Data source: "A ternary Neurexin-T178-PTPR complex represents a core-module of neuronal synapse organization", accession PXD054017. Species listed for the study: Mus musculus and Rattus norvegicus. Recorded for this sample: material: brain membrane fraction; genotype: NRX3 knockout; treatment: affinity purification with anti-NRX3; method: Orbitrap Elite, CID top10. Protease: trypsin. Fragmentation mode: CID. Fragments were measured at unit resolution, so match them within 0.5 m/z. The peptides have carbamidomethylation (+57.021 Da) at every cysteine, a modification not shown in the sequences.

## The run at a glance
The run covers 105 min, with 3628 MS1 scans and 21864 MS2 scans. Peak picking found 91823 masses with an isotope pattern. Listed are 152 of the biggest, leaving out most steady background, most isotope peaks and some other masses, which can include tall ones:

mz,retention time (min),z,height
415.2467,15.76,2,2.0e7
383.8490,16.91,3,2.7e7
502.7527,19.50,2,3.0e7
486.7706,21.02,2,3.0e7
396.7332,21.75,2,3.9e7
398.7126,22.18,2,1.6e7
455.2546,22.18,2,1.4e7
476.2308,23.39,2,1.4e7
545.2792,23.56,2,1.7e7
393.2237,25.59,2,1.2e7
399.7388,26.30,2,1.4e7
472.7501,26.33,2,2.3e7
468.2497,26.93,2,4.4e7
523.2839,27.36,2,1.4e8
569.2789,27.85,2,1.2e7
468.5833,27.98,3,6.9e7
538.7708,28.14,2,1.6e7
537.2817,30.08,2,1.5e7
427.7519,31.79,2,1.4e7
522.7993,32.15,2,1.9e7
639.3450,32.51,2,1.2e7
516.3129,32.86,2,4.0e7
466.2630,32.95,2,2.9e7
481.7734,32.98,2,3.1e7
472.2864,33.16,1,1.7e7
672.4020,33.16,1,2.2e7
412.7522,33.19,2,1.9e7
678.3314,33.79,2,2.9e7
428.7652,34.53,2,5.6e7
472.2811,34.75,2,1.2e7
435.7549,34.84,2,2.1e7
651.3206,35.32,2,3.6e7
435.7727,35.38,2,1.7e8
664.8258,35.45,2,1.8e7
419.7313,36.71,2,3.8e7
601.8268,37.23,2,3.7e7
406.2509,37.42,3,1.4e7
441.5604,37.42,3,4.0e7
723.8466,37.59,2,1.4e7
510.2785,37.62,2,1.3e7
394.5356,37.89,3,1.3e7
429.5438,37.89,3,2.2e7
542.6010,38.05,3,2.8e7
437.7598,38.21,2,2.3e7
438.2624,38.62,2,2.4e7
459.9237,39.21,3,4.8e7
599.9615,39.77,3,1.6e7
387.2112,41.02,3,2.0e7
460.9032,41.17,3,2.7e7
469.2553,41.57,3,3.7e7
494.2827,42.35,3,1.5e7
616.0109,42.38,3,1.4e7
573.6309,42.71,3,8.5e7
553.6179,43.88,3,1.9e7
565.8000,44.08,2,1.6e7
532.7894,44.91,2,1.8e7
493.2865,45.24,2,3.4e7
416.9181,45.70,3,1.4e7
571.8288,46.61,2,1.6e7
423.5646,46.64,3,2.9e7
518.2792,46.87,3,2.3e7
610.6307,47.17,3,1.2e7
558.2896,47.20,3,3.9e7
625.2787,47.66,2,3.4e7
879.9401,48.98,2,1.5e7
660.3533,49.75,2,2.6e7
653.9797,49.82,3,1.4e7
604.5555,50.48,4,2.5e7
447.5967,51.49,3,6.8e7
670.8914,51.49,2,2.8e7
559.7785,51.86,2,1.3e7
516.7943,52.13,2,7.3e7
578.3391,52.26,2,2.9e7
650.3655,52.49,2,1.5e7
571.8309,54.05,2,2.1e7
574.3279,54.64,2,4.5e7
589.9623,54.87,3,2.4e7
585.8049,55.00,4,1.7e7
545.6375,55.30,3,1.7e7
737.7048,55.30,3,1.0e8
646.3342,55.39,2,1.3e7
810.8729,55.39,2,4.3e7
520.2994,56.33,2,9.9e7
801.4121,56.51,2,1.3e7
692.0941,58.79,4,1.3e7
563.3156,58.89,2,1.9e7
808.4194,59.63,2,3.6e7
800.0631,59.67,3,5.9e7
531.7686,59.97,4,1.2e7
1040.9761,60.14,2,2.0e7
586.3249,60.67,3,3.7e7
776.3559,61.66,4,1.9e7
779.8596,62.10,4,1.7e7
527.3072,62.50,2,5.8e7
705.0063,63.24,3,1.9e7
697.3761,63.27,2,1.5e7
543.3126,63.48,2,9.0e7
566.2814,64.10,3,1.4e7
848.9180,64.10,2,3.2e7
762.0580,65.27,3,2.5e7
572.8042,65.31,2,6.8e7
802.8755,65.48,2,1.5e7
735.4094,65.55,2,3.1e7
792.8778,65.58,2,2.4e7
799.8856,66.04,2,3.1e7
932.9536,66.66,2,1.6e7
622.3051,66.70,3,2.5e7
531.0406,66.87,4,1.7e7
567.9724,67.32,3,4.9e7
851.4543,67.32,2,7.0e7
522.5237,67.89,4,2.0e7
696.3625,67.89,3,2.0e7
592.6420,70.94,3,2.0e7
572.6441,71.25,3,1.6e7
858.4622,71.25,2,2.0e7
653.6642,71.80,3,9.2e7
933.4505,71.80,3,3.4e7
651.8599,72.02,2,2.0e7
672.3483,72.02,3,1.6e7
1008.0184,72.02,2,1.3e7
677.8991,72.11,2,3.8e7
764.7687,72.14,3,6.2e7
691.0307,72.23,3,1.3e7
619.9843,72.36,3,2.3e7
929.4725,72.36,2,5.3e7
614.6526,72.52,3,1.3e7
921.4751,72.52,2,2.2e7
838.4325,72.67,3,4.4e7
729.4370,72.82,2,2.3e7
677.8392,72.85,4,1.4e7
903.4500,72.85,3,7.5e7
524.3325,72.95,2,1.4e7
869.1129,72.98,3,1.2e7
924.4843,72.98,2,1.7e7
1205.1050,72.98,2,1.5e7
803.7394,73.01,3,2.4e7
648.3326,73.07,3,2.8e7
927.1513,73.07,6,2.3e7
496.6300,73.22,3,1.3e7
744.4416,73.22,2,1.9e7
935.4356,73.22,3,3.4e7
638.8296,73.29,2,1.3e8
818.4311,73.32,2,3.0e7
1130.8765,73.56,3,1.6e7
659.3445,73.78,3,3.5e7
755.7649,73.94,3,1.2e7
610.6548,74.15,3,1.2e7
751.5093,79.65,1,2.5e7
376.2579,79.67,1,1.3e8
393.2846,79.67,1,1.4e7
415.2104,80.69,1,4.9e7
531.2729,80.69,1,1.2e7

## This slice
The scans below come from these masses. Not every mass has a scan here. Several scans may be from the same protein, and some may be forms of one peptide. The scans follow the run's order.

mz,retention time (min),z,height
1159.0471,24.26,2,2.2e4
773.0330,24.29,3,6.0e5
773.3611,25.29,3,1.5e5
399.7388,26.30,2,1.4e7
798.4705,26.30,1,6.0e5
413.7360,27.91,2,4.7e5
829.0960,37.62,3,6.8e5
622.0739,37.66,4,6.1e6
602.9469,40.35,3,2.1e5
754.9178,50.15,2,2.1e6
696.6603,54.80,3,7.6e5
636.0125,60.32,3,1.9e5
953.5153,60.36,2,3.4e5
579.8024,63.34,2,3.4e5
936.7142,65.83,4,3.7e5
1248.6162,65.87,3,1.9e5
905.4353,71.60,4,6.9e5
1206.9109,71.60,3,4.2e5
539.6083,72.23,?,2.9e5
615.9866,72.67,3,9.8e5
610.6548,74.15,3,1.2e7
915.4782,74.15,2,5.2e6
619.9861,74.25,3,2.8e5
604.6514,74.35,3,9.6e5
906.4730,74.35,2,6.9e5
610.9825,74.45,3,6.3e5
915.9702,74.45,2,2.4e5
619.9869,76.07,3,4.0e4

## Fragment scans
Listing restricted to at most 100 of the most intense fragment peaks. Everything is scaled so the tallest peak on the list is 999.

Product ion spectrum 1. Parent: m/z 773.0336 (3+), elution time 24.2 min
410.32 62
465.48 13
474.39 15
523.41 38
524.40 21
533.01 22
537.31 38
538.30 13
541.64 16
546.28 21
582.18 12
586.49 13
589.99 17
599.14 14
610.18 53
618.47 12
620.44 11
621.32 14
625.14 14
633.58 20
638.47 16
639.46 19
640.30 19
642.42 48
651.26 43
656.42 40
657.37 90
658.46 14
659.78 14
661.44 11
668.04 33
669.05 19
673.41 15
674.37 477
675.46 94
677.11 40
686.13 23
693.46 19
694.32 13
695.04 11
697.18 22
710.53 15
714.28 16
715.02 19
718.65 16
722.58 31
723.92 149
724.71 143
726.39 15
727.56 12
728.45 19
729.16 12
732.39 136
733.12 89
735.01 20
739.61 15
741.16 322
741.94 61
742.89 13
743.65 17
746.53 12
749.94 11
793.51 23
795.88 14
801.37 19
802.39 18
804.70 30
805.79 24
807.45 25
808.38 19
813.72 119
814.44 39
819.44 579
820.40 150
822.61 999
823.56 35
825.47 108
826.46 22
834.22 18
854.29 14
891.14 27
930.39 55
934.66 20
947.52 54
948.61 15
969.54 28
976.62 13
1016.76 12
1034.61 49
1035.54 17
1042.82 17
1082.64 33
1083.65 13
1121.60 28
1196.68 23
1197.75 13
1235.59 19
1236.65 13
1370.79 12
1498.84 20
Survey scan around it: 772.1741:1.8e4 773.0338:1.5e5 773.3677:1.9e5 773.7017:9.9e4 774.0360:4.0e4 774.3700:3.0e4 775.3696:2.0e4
Sequence: KNDTSQPPTLNSSQPANSTDSK
Confidence: 99%
Also possible: n/a
From: SH3 and multiple ankyrin repeat domains protein 2 (Shank2, Q80Z38, Mus musculus)
Annotated peaks: 410.32 = y8++, 537.31 = y5, 538.30 = y5 isotope, 546.28 = b5, 642.42 = b12++, 651.26 = y6, 656.42 = b6-H2O, 657.37 = b6-NH3, 658.46 = b6-NH3 isotope, 674.37 = b6, 675.46 = b6 isotope, 686.13 = b13++, 741.16 = b14-H2O++, 813.72 = y16-H2O++, 819.44 = y8, 820.40 = y8 isotope, 822.61 = y16++, 891.14 = b17++, 947.52 = y9, 948.61 = y9 isotope, 969.54 = b9, 1034.61 = y10, 1035.54 = y10 isotope, 1082.64 = b10, 1083.65 = b10 isotope, 1121.60 = y11, 1196.68 = b11, 1197.75 = b11 isotope, 1498.84 = b14

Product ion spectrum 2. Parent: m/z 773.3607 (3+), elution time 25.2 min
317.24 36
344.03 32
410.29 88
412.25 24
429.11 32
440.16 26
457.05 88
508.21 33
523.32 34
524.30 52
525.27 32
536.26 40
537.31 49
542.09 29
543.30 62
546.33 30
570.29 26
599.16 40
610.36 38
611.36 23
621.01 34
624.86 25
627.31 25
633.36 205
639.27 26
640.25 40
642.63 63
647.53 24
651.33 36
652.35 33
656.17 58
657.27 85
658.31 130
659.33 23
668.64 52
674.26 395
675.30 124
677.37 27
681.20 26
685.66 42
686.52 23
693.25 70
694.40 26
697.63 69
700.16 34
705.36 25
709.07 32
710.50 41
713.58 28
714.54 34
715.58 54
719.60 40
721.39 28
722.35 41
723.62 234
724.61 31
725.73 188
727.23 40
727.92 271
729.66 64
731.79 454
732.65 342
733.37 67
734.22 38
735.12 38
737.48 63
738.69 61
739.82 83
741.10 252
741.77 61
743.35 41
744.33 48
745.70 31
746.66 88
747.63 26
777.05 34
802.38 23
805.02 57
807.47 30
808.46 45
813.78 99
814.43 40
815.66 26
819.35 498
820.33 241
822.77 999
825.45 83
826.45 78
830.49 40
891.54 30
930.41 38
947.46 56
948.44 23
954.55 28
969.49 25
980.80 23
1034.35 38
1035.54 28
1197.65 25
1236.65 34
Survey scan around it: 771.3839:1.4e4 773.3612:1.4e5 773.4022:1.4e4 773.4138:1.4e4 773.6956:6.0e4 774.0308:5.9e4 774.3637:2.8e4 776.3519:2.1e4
Compared with scan 1, this peptide measures about 0.98 Da heavier. The peaks in common include that scan's b6, b9, y5, y6, y8, y8++, y9 and y16++.
Sequence: KNDTSQPPTLN[+0.9840]SSQPANSTDSK
Confidence: 95%
Also possible: n/a
From: SH3 and multiple ankyrin repeat domains protein 2 (Shank2, Q80Z38, Mus musculus)
Annotated peaks: 410.29 = y8++, 537.31 = y5, 546.33 = b5, 633.36 = y6-H2O, 651.33 = y6, 657.27 = b6-NH3, 674.26 = b6, 722.35 = y7, 725.73 = y14++, 819.35 = y8, 820.33 = y8 isotope, 822.77 = y16++, 825.45 = b16-H2O++, 947.46 = y9, 948.44 = y9 isotope, 969.49 = b9, 1197.65 = b11, 1236.65 = y12

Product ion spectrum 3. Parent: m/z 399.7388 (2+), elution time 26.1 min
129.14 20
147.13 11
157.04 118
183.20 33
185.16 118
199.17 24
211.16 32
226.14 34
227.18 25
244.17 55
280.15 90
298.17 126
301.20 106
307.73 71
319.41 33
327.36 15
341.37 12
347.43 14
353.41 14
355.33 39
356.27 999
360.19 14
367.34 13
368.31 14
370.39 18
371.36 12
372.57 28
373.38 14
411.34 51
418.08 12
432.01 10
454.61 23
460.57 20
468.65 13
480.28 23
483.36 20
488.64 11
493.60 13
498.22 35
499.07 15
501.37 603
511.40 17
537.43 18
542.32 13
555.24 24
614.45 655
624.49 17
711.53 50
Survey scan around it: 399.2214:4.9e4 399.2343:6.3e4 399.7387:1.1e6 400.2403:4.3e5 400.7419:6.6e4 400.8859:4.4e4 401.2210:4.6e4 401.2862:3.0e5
Sequence: SPILSGPK
Confidence: 99%
Also possible: n/a
From: SH3 and multiple ankyrin repeat domains protein 2 (Shank2, Q80Z38, Mus musculus)
Annotated peaks: 157.04 = a2, 185.16 = b2, 226.14 = y2-H2O, 244.17 = y2, 280.15 = b3-H2O, 298.17 = b3, 301.20 = y3, 307.73 = y6++, 356.27 = y7++, 411.34 = b4, 480.28 = b5-H2O, 498.22 = b5, 499.07 = b5 isotope, 501.37 = y5, 555.24 = b6, 614.45 = y6, 711.53 = y7

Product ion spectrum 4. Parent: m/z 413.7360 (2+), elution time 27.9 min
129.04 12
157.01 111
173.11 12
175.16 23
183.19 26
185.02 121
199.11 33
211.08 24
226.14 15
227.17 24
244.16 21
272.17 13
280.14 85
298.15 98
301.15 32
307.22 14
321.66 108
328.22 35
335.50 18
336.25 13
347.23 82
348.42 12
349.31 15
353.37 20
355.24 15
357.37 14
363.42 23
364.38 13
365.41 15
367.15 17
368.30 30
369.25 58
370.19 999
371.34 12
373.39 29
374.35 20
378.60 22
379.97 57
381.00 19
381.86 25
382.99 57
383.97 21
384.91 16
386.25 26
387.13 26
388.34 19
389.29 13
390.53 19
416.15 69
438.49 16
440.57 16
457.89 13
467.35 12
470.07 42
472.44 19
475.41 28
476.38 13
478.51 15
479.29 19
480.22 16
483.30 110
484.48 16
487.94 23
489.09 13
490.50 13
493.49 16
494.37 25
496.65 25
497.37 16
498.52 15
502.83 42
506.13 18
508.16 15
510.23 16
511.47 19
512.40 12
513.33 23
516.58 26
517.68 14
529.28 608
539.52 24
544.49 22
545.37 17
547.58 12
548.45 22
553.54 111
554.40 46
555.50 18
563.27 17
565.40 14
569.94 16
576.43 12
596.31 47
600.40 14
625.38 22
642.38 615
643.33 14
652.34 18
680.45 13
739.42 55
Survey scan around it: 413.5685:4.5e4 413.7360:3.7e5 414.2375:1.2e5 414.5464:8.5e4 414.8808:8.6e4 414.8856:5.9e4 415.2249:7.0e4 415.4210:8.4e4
Sequence: unidentified

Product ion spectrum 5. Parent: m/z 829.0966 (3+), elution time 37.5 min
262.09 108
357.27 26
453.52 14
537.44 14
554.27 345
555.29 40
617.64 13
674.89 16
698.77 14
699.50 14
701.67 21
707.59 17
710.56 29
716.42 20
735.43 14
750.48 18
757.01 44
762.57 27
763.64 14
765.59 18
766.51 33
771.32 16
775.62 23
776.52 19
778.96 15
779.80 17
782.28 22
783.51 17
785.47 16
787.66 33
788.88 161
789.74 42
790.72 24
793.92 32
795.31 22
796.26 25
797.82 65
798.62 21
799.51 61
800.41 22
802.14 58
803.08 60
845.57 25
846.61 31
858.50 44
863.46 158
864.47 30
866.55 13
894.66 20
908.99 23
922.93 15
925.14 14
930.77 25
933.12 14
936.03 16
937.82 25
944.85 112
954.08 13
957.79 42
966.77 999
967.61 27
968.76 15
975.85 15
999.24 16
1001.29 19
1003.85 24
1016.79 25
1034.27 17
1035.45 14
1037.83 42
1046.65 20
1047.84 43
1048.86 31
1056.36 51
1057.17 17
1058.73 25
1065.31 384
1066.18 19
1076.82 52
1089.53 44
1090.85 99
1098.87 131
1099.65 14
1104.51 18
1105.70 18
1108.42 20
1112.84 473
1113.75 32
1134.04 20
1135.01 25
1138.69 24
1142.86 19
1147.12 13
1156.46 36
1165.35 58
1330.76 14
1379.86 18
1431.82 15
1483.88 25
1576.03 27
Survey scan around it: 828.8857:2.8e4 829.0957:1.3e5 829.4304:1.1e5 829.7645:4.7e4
Sequence: TVRPGTSQPITLQSRPPDYESR
Confidence: 99%
Also possible: n/a
From: SH3 and multiple ankyrin repeat domains protein 2 (Shank2, Q80Z38, Mus musculus)
Annotated peaks: 262.09 = y2, 357.27 = b3, 554.27 = y4, 555.29 = y4 isotope, 766.51 = y6, 863.46 = y7, 864.47 = y7 isotope, 908.99 = b17++, 966.77 = b18++, 1016.79 = y18++, 1065.31 = y19++, 1089.53 = y9-NH3, 1112.84 = b20++, 1138.69 = b11

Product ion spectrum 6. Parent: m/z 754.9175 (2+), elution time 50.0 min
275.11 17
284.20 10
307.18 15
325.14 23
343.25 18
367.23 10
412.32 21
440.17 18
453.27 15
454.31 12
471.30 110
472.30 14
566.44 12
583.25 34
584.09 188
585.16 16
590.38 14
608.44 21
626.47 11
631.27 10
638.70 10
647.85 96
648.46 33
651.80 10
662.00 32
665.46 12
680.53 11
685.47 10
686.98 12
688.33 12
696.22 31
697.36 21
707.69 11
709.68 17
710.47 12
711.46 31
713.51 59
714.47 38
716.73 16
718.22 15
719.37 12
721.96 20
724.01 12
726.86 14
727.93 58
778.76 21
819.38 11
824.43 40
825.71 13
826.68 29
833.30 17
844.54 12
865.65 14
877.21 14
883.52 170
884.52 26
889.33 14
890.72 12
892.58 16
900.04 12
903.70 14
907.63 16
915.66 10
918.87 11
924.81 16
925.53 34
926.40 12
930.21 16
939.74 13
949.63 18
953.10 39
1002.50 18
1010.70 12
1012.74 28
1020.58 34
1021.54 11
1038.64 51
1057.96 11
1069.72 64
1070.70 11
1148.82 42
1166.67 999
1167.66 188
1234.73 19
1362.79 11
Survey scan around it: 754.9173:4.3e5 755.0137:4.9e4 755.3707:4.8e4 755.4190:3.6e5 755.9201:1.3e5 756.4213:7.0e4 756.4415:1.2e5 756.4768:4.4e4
Sequence: [+27.9949]-SVKPGEGLELPVGAK
Confidence: 65%
Also possible: S[+27.9949]VKPGEGLELPVGAK (20%); SVK[+27.9949]PGEGLELPVGAK (5%)
The peaks do not settle the modification site.
From: SH3 and multiple ankyrin repeat domains protein 2 (Shank2, Q80Z38, Mus musculus)
Annotated peaks under the best match: 325.14 = b3-H2O, 412.32 = a4, 471.30 = y5, 472.30 = y5 isotope, 584.09 = y12++, 608.44 = b6-H2O, 647.85 = y13++, 713.51 = y7, 826.68 = y8, 883.52 = y9, 884.52 = y9 isotope, 925.53 = b9, 926.40 = b9 isotope, 1012.74 = y10, 1020.58 = b10-H2O, 1038.64 = b10, 1069.72 = y11, 1070.70 = y11 isotope, 1148.82 = y12-H2O, 1166.67 = y12, 1167.66 = y12 isotope

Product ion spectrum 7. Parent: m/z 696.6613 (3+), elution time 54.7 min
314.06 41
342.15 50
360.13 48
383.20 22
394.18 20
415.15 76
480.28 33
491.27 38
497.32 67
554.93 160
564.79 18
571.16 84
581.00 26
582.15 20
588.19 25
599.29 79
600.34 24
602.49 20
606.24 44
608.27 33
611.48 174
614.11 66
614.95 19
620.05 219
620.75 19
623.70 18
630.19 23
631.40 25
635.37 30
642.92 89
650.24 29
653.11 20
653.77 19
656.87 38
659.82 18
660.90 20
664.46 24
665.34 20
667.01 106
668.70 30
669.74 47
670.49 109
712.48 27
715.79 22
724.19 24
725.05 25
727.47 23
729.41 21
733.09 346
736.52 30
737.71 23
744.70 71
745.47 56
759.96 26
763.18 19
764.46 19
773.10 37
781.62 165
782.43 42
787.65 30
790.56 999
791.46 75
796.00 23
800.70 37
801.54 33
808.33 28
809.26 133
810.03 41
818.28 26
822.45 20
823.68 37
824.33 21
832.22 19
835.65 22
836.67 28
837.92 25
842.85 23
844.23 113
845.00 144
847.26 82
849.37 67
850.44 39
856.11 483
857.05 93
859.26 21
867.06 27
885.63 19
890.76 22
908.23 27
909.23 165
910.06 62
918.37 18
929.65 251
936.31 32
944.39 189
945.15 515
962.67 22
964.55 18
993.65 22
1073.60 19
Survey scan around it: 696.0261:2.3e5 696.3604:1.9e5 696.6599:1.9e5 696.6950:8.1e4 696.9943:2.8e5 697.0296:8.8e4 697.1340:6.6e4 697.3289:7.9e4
Sequence: ETFMDNEIDGSHLPNLQK
Confidence: 99%
Also possible: n/a
From: SH3 and multiple ankyrin repeat domains protein 2 (Shank2, Q80Z38, Mus musculus)
Annotated peaks: 554.93 = y10++, 571.16 = y15+++, 599.29 = y5, 600.34 = y5 isotope, 611.48 = y11++ or b11-H2O++, 620.05 = y16+++ or b11++, 667.01 = y12-H2O++, 712.48 = y6, 733.09 = y13++, 781.62 = y14-H2O++, 790.56 = y14++, 856.11 = y15++, 929.65 = y16++, 993.65 = y9

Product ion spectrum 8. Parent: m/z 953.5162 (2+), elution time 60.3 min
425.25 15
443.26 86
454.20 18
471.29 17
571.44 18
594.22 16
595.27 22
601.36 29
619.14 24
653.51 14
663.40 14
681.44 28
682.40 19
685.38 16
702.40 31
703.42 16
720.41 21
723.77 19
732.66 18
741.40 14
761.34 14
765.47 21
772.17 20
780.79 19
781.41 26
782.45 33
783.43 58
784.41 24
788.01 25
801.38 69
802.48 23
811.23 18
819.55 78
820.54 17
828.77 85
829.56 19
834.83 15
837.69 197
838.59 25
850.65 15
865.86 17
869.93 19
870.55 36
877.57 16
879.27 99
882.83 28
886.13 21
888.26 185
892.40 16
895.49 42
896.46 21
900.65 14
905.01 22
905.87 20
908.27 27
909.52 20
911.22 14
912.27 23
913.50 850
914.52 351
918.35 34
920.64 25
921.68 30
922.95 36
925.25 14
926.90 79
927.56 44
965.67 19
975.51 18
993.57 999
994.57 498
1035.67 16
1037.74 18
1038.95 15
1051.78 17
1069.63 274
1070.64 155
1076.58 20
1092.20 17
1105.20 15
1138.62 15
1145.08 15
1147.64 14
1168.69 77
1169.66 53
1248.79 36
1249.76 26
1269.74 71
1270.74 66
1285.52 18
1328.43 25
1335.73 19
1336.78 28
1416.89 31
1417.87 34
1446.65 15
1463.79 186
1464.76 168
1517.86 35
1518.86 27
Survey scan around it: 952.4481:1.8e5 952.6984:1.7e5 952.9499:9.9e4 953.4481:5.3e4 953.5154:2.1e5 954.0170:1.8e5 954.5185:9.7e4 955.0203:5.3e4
Sequence: STTVTFTVRPGTSQPITL
Confidence: 99%
Also possible: n/a
From: SH3 and multiple ankyrin repeat domains protein 2 (Shank2, Q80Z38, Mus musculus)
Annotated peaks: 443.26 = y4, 720.41 = b7-H2O, 819.55 = b8-H2O, 820.54 = b8-H2O isotope, 837.69 = b16++, 888.26 = b17++, 895.49 = y9-H2O, 913.50 = y9, 914.52 = y9 isotope, 993.57 = b9, 994.57 = b9 isotope, 1069.63 = y10, 1070.64 = y10 isotope, 1168.69 = y11, 1169.66 = y11 isotope, 1248.79 = b12, 1249.76 = b12 isotope, 1269.74 = y12, 1270.74 = y12 isotope, 1416.89 = y13, 1417.87 = y13 isotope, 1463.79 = b14, 1464.76 = b14 isotope, 1517.86 = y14, 1518.86 = y14 isotope

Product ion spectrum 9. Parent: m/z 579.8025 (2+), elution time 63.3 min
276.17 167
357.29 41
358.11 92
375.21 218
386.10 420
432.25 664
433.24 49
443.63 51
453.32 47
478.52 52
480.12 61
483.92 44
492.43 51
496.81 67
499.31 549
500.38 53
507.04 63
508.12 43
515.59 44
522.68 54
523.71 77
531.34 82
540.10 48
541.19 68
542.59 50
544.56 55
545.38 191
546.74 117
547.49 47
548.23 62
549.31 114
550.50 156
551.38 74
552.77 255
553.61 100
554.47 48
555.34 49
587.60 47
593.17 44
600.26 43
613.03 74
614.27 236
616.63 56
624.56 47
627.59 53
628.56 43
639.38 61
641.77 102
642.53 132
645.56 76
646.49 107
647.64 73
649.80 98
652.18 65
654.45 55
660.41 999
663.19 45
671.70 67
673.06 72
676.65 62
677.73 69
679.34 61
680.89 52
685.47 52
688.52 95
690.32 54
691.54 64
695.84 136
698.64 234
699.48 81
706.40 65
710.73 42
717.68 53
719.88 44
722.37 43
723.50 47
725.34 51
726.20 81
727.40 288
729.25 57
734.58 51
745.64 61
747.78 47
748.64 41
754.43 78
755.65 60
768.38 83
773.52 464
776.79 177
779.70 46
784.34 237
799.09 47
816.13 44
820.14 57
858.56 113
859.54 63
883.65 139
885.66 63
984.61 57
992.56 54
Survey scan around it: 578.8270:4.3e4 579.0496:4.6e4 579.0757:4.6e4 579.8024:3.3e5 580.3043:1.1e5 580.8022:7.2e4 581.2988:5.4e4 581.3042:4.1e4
Sequence: [+27.9949]-EDLIDLGVTR
Confidence: 90%
Also possible: n/a
From: SH3 and multiple ankyrin repeat domains protein 2 (Shank2, Q80Z38, Mus musculus)
Annotated peaks: 276.17 = y2, 357.29 = y3-H2O, 358.11 = a3, 375.21 = y3, 386.10 = b3, 432.25 = y4, 433.24 = y4 isotope, 499.31 = b4, 500.38 = b4 isotope, 545.38 = y5, 614.27 = b5, 660.41 = y6, 727.40 = b6, 773.52 = y7, 784.34 = b7

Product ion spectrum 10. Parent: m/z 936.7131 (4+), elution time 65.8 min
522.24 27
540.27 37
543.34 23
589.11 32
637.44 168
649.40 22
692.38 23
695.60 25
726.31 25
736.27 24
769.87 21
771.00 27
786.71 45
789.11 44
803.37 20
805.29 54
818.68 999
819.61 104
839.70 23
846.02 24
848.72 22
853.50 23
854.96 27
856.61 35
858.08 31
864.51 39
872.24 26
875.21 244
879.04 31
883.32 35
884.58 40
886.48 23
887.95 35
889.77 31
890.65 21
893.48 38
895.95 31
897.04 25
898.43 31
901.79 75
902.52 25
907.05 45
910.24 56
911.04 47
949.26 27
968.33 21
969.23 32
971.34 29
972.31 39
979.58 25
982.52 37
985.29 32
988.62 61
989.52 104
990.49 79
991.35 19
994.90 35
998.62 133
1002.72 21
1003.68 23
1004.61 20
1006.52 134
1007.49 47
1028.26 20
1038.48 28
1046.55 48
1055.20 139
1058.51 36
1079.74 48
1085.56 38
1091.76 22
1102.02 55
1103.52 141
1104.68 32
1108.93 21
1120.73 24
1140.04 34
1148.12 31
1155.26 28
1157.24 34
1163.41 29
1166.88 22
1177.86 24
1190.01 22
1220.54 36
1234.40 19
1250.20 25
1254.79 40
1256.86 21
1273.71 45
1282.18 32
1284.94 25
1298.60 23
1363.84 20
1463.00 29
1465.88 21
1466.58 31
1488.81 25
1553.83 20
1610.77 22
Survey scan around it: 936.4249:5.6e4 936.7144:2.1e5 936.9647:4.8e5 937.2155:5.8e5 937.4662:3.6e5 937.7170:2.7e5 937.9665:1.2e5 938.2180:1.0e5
Sequence: SNALYQDTLPEEDTDGFVIPPPAPPPPPGSAQAGVAK
Confidence: 90%
Also possible: n/a
From: SH3 and multiple ankyrin repeat domains protein 2 (Shank2, Q80Z38, Mus musculus)
Annotated peaks: 637.44 = y14++, 818.68 = y18++, 875.21 = y19++, 893.48 = b8, 982.52 = y11, 1006.52 = b9, 1007.49 = b9 isotope, 1055.20 = b19++, 1079.74 = y12, 1103.52 = b10 or b20++, 1273.71 = y14

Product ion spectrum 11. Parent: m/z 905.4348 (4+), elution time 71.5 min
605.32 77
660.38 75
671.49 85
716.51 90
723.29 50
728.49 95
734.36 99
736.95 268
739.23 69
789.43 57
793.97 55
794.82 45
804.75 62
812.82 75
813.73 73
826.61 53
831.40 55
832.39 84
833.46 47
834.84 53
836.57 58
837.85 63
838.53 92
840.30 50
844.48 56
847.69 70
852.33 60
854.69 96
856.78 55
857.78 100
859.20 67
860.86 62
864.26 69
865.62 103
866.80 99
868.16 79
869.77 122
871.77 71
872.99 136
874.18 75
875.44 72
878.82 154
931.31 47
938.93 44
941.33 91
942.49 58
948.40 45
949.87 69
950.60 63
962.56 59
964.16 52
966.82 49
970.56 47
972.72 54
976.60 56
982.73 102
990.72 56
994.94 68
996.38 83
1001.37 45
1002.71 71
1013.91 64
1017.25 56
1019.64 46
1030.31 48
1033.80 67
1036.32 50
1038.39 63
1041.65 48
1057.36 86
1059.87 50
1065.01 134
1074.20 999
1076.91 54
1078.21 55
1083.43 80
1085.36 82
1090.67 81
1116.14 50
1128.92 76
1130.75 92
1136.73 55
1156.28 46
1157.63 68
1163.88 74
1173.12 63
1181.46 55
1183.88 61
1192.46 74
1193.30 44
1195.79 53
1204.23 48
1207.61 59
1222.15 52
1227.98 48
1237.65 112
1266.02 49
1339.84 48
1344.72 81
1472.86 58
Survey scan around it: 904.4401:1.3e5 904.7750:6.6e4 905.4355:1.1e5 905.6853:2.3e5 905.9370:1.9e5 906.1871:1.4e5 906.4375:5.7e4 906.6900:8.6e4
Sequence: KPAGISNCLPSSFLPPPESFDAVTDSGIEEVDSR
Confidence: 90%
Also possible: n/a
From: SH3 and multiple ankyrin repeat domains protein 2 (Shank2, Q80Z38, Mus musculus)
Annotated peaks: 605.32 = y5, 734.36 = y6, 736.95 = b14++, 941.33 = b9, 942.49 = b9 isotope, 1065.01 = y20-H2O++, 1074.20 = y20++, 1130.75 = y21++, 1207.61 = y11, 1472.86 = b14

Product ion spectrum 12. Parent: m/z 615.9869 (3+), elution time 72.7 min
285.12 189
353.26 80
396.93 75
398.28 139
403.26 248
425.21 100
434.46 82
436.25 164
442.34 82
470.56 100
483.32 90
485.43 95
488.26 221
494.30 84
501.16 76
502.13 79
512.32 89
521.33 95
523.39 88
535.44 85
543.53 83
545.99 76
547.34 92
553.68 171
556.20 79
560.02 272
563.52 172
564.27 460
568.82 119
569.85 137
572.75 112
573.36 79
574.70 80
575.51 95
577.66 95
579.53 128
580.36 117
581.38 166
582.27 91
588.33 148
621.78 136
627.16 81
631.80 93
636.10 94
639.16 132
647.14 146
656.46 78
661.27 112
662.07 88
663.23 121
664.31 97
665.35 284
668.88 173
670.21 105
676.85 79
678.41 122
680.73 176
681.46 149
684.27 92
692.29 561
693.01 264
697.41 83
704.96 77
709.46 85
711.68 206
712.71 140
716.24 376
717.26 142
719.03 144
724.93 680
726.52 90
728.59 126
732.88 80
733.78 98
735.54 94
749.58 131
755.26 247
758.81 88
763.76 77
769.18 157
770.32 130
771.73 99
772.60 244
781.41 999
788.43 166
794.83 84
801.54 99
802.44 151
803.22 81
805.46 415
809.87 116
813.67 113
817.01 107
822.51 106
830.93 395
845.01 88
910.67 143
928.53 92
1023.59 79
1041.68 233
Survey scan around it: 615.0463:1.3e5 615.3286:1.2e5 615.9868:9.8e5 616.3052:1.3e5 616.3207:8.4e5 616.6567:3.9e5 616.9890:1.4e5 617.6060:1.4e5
Sequence: ANVISELNSILQQM[+15.9949]NR
Confidence: 99%
Also possible: n/a
From: SH3 and multiple ankyrin repeat domains protein 2 (Shank2, Q80Z38, Mus musculus)
Annotated peaks: 285.12 = b3, 398.28 = b4, 436.25 = y3, 521.33 = b10++, 564.27 = y4, 681.46 = y11++, 692.29 = y5, 709.46 = b7-H2O, 724.93 = y12++, 781.41 = y13++, 788.43 = y6-NH3, 805.46 = y6, 830.93 = y14++, 928.53 = b9, 1023.59 = b10-H2O, 1041.68 = b10

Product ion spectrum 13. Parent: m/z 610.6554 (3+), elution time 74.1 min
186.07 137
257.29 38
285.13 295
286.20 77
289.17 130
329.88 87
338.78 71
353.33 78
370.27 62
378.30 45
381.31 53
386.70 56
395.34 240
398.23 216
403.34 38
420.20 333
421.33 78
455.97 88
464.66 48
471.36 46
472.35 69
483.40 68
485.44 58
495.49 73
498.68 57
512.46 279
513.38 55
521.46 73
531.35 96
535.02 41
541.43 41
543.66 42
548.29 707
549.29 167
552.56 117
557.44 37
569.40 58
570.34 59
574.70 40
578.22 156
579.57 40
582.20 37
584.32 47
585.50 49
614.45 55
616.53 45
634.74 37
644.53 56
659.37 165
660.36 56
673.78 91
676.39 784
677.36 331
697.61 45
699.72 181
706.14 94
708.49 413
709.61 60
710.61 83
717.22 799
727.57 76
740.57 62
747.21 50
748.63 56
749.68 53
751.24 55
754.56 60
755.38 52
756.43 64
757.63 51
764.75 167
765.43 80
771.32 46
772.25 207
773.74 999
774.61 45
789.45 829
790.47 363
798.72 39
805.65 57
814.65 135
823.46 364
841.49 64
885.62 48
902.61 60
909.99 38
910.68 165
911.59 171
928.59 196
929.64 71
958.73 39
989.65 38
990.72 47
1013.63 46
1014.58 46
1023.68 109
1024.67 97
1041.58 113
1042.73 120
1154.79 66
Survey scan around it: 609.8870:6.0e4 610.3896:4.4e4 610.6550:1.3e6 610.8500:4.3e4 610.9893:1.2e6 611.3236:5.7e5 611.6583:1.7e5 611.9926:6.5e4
Against scan 12, this peptide measures about 15.99 Da lighter. Shared peaks include scan 12's b3, b4, b9 and b10. Shifted by that mass, divided by the ion's charge: scan 12's y3 to 420.20, y4 to 548.29, y5 to 676.39, y6 to 789.45, y11++ to 673.78.
Sequence: ANVISELNSILQQMNR
Confidence: 99%
Also possible: n/a
From: SH3 and multiple ankyrin repeat domains protein 2 (Shank2, Q80Z38, Mus musculus)
Annotated peaks: 186.07 = b2, 285.13 = b3, 289.17 = y2, 395.34 = y6++, 398.23 = b4, 420.20 = y3, 455.97 = b9-H2O++, 512.46 = b10-H2O++, 548.29 = y4, 549.29 = y4 isotope, 552.56 = y9++, 578.22 = b11++, 614.45 = b6, 659.37 = y5-NH3, 660.36 = y5-NH3 isotope, 673.78 = y11++, 676.39 = y5, 677.36 = y5 isotope, 706.14 = b13++, 717.22 = y12++, 773.74 = y13++, 789.45 = y6, 790.47 = y6 isotope, 841.49 = b8, 902.61 = y7, 928.59 = b9, 929.64 = b9 isotope, 989.65 = y8, 1041.58 = b10, 1154.79 = b11

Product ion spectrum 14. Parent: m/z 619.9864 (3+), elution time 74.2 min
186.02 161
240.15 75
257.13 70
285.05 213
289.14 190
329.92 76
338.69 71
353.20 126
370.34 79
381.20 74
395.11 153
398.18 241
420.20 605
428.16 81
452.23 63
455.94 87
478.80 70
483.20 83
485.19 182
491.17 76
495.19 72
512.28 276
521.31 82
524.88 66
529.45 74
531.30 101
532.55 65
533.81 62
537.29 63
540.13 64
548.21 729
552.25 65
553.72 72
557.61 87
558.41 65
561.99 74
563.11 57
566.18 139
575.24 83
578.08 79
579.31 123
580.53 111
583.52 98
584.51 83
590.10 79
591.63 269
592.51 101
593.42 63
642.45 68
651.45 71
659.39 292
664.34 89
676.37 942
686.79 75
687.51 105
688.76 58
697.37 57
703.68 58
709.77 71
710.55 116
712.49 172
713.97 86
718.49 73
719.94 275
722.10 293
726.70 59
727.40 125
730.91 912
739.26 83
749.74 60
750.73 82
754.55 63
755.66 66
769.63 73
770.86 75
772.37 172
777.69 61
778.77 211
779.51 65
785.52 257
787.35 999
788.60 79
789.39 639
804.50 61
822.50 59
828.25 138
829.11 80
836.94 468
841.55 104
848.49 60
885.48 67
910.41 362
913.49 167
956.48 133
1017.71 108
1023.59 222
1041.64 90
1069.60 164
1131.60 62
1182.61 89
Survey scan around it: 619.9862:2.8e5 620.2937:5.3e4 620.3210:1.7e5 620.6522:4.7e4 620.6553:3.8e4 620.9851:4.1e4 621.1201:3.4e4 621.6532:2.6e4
Against scan 13, the neutral mass is about 27.99 Da heavier. Recurring here: scan 13's b3, b4, b8, y2, y3, y4, y5 and y6. Shifted by that mass, divided by the ion's charge: that scan's b9 to 956.48, b10 to 1069.60, b11 to 1182.61, b13++ to 719.94, y9++ to 566.18.
Sequence: ANVISELNS[+27.9949]ILQQMNR
Confidence: 90%
Also possible: n/a
From: SH3 and multiple ankyrin repeat domains protein 2 (Shank2, Q80Z38, Mus musculus)
Annotated peaks: 186.02 = b2, 257.13 = a3, 285.05 = b3, 289.14 = y2, 338.69 = y5++, 381.20 = b4-NH3, 398.18 = b4, 420.20 = y3, 478.80 = b9++, 485.19 = b5, 548.21 = y4, 566.18 = y9++, 676.37 = y5, 687.51 = y11++, 719.94 = b13++, 727.40 = b7, 730.91 = y12++, 772.37 = y6-NH3, 785.52 = b14++, 787.35 = y13++, 789.39 = y6, 836.94 = y14++, 841.55 = b8, 956.48 = b9, 1069.60 = b10, 1131.60 = y9, 1182.61 = b11

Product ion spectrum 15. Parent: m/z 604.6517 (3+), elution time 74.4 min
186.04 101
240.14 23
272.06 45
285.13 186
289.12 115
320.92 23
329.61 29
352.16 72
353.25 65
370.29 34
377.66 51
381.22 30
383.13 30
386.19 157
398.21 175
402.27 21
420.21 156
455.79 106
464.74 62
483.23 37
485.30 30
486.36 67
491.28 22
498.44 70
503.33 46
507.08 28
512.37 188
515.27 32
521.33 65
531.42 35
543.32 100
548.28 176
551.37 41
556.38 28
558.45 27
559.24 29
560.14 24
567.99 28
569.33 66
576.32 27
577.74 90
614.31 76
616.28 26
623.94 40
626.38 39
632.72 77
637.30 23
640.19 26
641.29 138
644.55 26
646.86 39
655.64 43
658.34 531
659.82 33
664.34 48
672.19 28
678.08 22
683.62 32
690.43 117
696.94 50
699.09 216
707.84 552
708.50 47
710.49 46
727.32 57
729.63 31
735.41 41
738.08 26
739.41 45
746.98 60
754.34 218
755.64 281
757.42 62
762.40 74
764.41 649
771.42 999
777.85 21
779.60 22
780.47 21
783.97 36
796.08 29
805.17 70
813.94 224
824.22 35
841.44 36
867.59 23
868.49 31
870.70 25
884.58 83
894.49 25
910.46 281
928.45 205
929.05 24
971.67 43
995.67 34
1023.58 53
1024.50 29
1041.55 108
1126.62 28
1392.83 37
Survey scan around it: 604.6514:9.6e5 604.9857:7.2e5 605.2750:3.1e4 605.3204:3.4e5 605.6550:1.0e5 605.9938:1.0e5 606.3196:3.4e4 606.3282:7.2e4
Sequence: no peptide assigned

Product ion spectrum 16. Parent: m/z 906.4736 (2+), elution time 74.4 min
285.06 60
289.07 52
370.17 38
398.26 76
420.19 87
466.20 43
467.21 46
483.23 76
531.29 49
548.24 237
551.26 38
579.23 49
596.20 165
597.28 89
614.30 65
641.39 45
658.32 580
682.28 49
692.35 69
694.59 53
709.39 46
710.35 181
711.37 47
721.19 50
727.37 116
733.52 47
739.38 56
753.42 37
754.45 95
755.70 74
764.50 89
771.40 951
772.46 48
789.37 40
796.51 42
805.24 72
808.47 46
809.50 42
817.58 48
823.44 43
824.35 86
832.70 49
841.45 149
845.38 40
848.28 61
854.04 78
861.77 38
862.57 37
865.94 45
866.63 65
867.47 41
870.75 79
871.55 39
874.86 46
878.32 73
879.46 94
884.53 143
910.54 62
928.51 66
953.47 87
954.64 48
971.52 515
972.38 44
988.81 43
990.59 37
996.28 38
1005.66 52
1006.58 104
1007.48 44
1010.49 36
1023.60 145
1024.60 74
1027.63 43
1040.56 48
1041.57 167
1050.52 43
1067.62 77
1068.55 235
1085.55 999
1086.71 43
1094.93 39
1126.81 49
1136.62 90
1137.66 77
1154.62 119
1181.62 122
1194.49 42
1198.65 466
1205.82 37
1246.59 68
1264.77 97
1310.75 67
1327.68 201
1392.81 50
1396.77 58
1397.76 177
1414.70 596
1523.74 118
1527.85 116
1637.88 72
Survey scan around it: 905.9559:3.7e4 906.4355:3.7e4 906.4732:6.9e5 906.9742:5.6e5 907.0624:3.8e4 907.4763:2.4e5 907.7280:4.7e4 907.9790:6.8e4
Sequence: no peptide assigned

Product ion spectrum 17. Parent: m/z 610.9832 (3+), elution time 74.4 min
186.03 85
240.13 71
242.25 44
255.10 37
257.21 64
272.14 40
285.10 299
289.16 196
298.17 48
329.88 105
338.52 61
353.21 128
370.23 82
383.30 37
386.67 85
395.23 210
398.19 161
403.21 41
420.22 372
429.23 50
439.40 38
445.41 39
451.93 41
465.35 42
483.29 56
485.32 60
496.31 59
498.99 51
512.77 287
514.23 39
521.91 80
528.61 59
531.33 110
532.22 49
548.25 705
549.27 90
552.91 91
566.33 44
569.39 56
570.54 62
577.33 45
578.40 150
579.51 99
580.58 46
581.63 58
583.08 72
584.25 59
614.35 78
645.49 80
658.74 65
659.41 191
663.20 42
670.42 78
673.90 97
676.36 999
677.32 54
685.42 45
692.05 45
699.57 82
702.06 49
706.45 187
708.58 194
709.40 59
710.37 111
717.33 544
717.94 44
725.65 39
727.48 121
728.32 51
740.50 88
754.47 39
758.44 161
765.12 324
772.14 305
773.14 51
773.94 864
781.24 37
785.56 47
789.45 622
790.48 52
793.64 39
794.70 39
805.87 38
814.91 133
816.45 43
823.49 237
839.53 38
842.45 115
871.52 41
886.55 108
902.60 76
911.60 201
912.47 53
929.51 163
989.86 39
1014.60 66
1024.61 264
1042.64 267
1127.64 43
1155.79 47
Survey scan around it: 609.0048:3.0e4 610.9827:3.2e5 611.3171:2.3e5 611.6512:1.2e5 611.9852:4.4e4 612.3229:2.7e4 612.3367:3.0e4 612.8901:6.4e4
Against scan 13, the neutral mass is about 0.98 Da heavier. Recurring here: scan 13's y5, y6, y6++, y7, y9++, y11++, y12++ and y13++.
Sequence: ANVISELN[+0.9840]SILQQMNR
Confidence: 99%
Also possible: n/a
From: SH3 and multiple ankyrin repeat domains protein 2 (Shank2, Q80Z38, Mus musculus)
Annotated peaks: 186.03 = b2, 257.21 = a3, 272.14 = y2-NH3, 285.10 = b3, 289.16 = y2, 370.23 = a4, 395.23 = y6++, 398.19 = b4, 403.21 = y3-NH3, 420.22 = y3, 485.32 = b5, 512.77 = b10-H2O++, 521.91 = b10++, 531.33 = y4-NH3, 532.22 = y4-NH3 isotope, 548.25 = y4, 549.27 = y4 isotope, 552.91 = y9++, 578.40 = b11++, 614.35 = b6, 673.90 = y11++, 676.36 = y5, 677.32 = y5 isotope, 706.45 = b13++, 708.58 = y12-H2O++, 710.37 = b7-NH3, 717.33 = y12++, 727.48 = b7, 728.32 = b7 isotope, 765.12 = y13-H2O++, 772.14 = b14++, 773.94 = y13++, 789.45 = y6, 790.48 = y6 isotope, 823.49 = y14++, 842.45 = b8, 902.60 = y7, 929.51 = b9, 1042.64 = b10, 1155.79 = b11

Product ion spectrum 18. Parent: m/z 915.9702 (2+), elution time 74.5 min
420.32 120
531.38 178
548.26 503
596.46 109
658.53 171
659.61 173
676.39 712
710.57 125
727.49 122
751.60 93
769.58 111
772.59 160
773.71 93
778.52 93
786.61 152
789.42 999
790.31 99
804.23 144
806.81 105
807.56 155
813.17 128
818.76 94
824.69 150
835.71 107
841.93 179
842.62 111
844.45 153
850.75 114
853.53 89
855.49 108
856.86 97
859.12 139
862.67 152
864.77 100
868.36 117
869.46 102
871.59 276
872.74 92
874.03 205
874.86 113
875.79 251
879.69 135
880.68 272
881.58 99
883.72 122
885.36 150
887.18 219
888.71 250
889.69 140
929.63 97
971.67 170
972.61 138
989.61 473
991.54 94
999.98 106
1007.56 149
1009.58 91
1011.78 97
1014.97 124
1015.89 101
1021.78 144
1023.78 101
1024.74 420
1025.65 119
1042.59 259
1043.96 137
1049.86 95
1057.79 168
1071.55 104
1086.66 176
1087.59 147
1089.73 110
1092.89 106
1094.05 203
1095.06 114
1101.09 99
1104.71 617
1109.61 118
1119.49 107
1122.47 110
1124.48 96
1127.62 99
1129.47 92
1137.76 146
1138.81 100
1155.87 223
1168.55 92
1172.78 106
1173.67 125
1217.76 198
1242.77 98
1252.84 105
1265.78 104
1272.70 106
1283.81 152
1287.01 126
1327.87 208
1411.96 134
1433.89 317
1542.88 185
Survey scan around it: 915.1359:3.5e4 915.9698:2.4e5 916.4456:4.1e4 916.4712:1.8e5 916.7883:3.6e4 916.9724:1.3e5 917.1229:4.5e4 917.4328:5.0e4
Same neutral mass as scan 17, at another charge and at about the same time. Shared peaks include that scan's b7, b8, b9, b10, y3, y4, y5 and y6.
Sequence: ANVISELN[+0.9840]SILQQMNR
Confidence: 99%
Also possible: n/a
From: SH3 and multiple ankyrin repeat domains protein 2 (Shank2, Q80Z38, Mus musculus)
Annotated peaks: 420.32 = y3, 548.26 = y4, 596.46 = b6-H2O, 676.39 = y5, 710.57 = b7-NH3, 727.49 = b7, 789.42 = y6, 790.31 = y6 isotope, 842.62 = b8, 880.68 = y15++, 929.63 = b9, 989.61 = y8, 1024.74 = b10-H2O, 1025.65 = b10-H2O isotope, 1042.59 = b10, 1104.71 = y9, 1137.76 = b11-H2O, 1138.81 = b11-H2O isotope, 1217.76 = y10, 1265.78 = b12-H2O, 1283.81 = b12, 1411.96 = b13, 1433.89 = y12, 1542.88 = b14

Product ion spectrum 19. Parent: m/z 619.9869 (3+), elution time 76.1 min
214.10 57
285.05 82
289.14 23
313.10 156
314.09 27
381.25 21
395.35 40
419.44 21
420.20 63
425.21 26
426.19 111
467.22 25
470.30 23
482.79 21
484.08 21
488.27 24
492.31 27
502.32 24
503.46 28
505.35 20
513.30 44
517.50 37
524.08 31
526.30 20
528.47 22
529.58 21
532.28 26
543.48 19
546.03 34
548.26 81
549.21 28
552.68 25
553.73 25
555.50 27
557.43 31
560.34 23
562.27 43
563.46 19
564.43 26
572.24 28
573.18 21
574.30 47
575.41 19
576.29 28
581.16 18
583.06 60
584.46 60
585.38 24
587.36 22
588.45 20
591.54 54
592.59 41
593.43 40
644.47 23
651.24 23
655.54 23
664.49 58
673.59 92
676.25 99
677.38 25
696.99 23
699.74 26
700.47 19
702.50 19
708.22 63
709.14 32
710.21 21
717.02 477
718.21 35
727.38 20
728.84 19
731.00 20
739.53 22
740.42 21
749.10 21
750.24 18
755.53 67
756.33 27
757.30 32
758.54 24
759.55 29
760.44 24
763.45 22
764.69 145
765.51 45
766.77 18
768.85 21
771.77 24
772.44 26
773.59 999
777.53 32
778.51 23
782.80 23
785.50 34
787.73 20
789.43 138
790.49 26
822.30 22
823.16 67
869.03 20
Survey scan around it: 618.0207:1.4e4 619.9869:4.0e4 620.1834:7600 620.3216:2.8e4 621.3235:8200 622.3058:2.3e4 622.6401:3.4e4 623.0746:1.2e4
The same precursor as scan 14, but 2 min later. A modification may sit on another residue here, which would move the fragments between the two sites. The peaks in common include that scan's y2, y3, y4, y5 and y6.
Sequence: [+27.9949]-ANVISELNSILQQMNR
Confidence: 85%
Also possible: n/a
From: SH3 and multiple ankyrin repeat domains protein 2 (Shank2, Q80Z38, Mus musculus)
Annotated peaks: 214.10 = b2, 285.05 = a3, 289.14 = y2, 313.10 = b3, 420.20 = y3, 426.19 = b4, 513.30 = b5, 548.26 = y4, 549.21 = y4 isotope, 673.59 = y11++, 676.25 = y5, 677.38 = y5 isotope, 717.02 = y12++, 764.69 = y13-H2O++, 773.59 = y13++, 789.43 = y6, 790.49 = y6 isotope

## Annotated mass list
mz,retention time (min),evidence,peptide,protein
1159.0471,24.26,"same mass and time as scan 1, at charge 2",KNDTSQPPTLNSSQPANSTDSK,Shank2
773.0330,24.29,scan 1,KNDTSQPPTLNSSQPANSTDSK,Shank2
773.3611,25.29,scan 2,KNDTSQPPTLN[+0.9840]SSQPANSTDSK,Shank2
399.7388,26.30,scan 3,SPILSGPK,Shank2
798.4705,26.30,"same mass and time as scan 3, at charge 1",SPILSGPK,Shank2
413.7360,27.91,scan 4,no label,-
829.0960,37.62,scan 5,TVRPGTSQPITLQSRPPDYESR,Shank2
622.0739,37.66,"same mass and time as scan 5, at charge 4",TVRPGTSQPITLQSRPPDYESR,Shank2
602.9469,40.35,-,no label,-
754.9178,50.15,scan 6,[+27.9949]-SVKPGEGLELPVGAK (site uncertain),Shank2
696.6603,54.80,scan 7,ETFMDNEIDGSHLPNLQK,Shank2
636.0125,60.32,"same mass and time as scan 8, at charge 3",STTVTFTVRPGTSQPITL,Shank2
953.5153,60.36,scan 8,STTVTFTVRPGTSQPITL,Shank2
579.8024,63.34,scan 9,[+27.9949]-EDLIDLGVTR,Shank2
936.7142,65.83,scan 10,SNALYQDTLPEEDTDGFVIPPPAPPPPPGSAQAGVAK,Shank2
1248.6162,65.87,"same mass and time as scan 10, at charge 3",SNALYQDTLPEEDTDGFVIPPPAPPPPPGSAQAGVAK,Shank2
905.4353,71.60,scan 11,KPAGISNCLPSSFLPPPESFDAVTDSGIEEVDSR,Shank2
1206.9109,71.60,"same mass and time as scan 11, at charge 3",KPAGISNCLPSSFLPPPESFDAVTDSGIEEVDSR,Shank2
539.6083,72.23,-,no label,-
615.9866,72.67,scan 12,ANVISELNSILQQM[+15.9949]NR,Shank2
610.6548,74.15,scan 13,ANVISELNSILQQMNR,Shank2
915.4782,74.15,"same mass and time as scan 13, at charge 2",ANVISELNSILQQMNR,Shank2
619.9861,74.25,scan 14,ANVISELNS[+27.9949]ILQQMNR,Shank2
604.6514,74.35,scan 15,no label,-
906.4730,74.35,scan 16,no label,-
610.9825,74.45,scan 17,ANVISELN[+0.9840]SILQQMNR,Shank2
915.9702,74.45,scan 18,ANVISELN[+0.9840]SILQQMNR,Shank2
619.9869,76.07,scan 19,[+27.9949]-ANVISELNSILQQMNR,Shank2

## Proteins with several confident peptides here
- Scans 1, 2, 3, 5, 6, 7, 8, 9, 10, 11, 12, 13, 14, 17, 18 and 19: 10 peptides of SH3 and multiple ankyrin repeat domains protein 2 (Shank2, Q80Z38, Mus musculus). These scans cover residues 1067-1122, 1184-1220, 1238-1261, 1264-1278, 1298-1325 and 1432-1459 of its 1476 residues.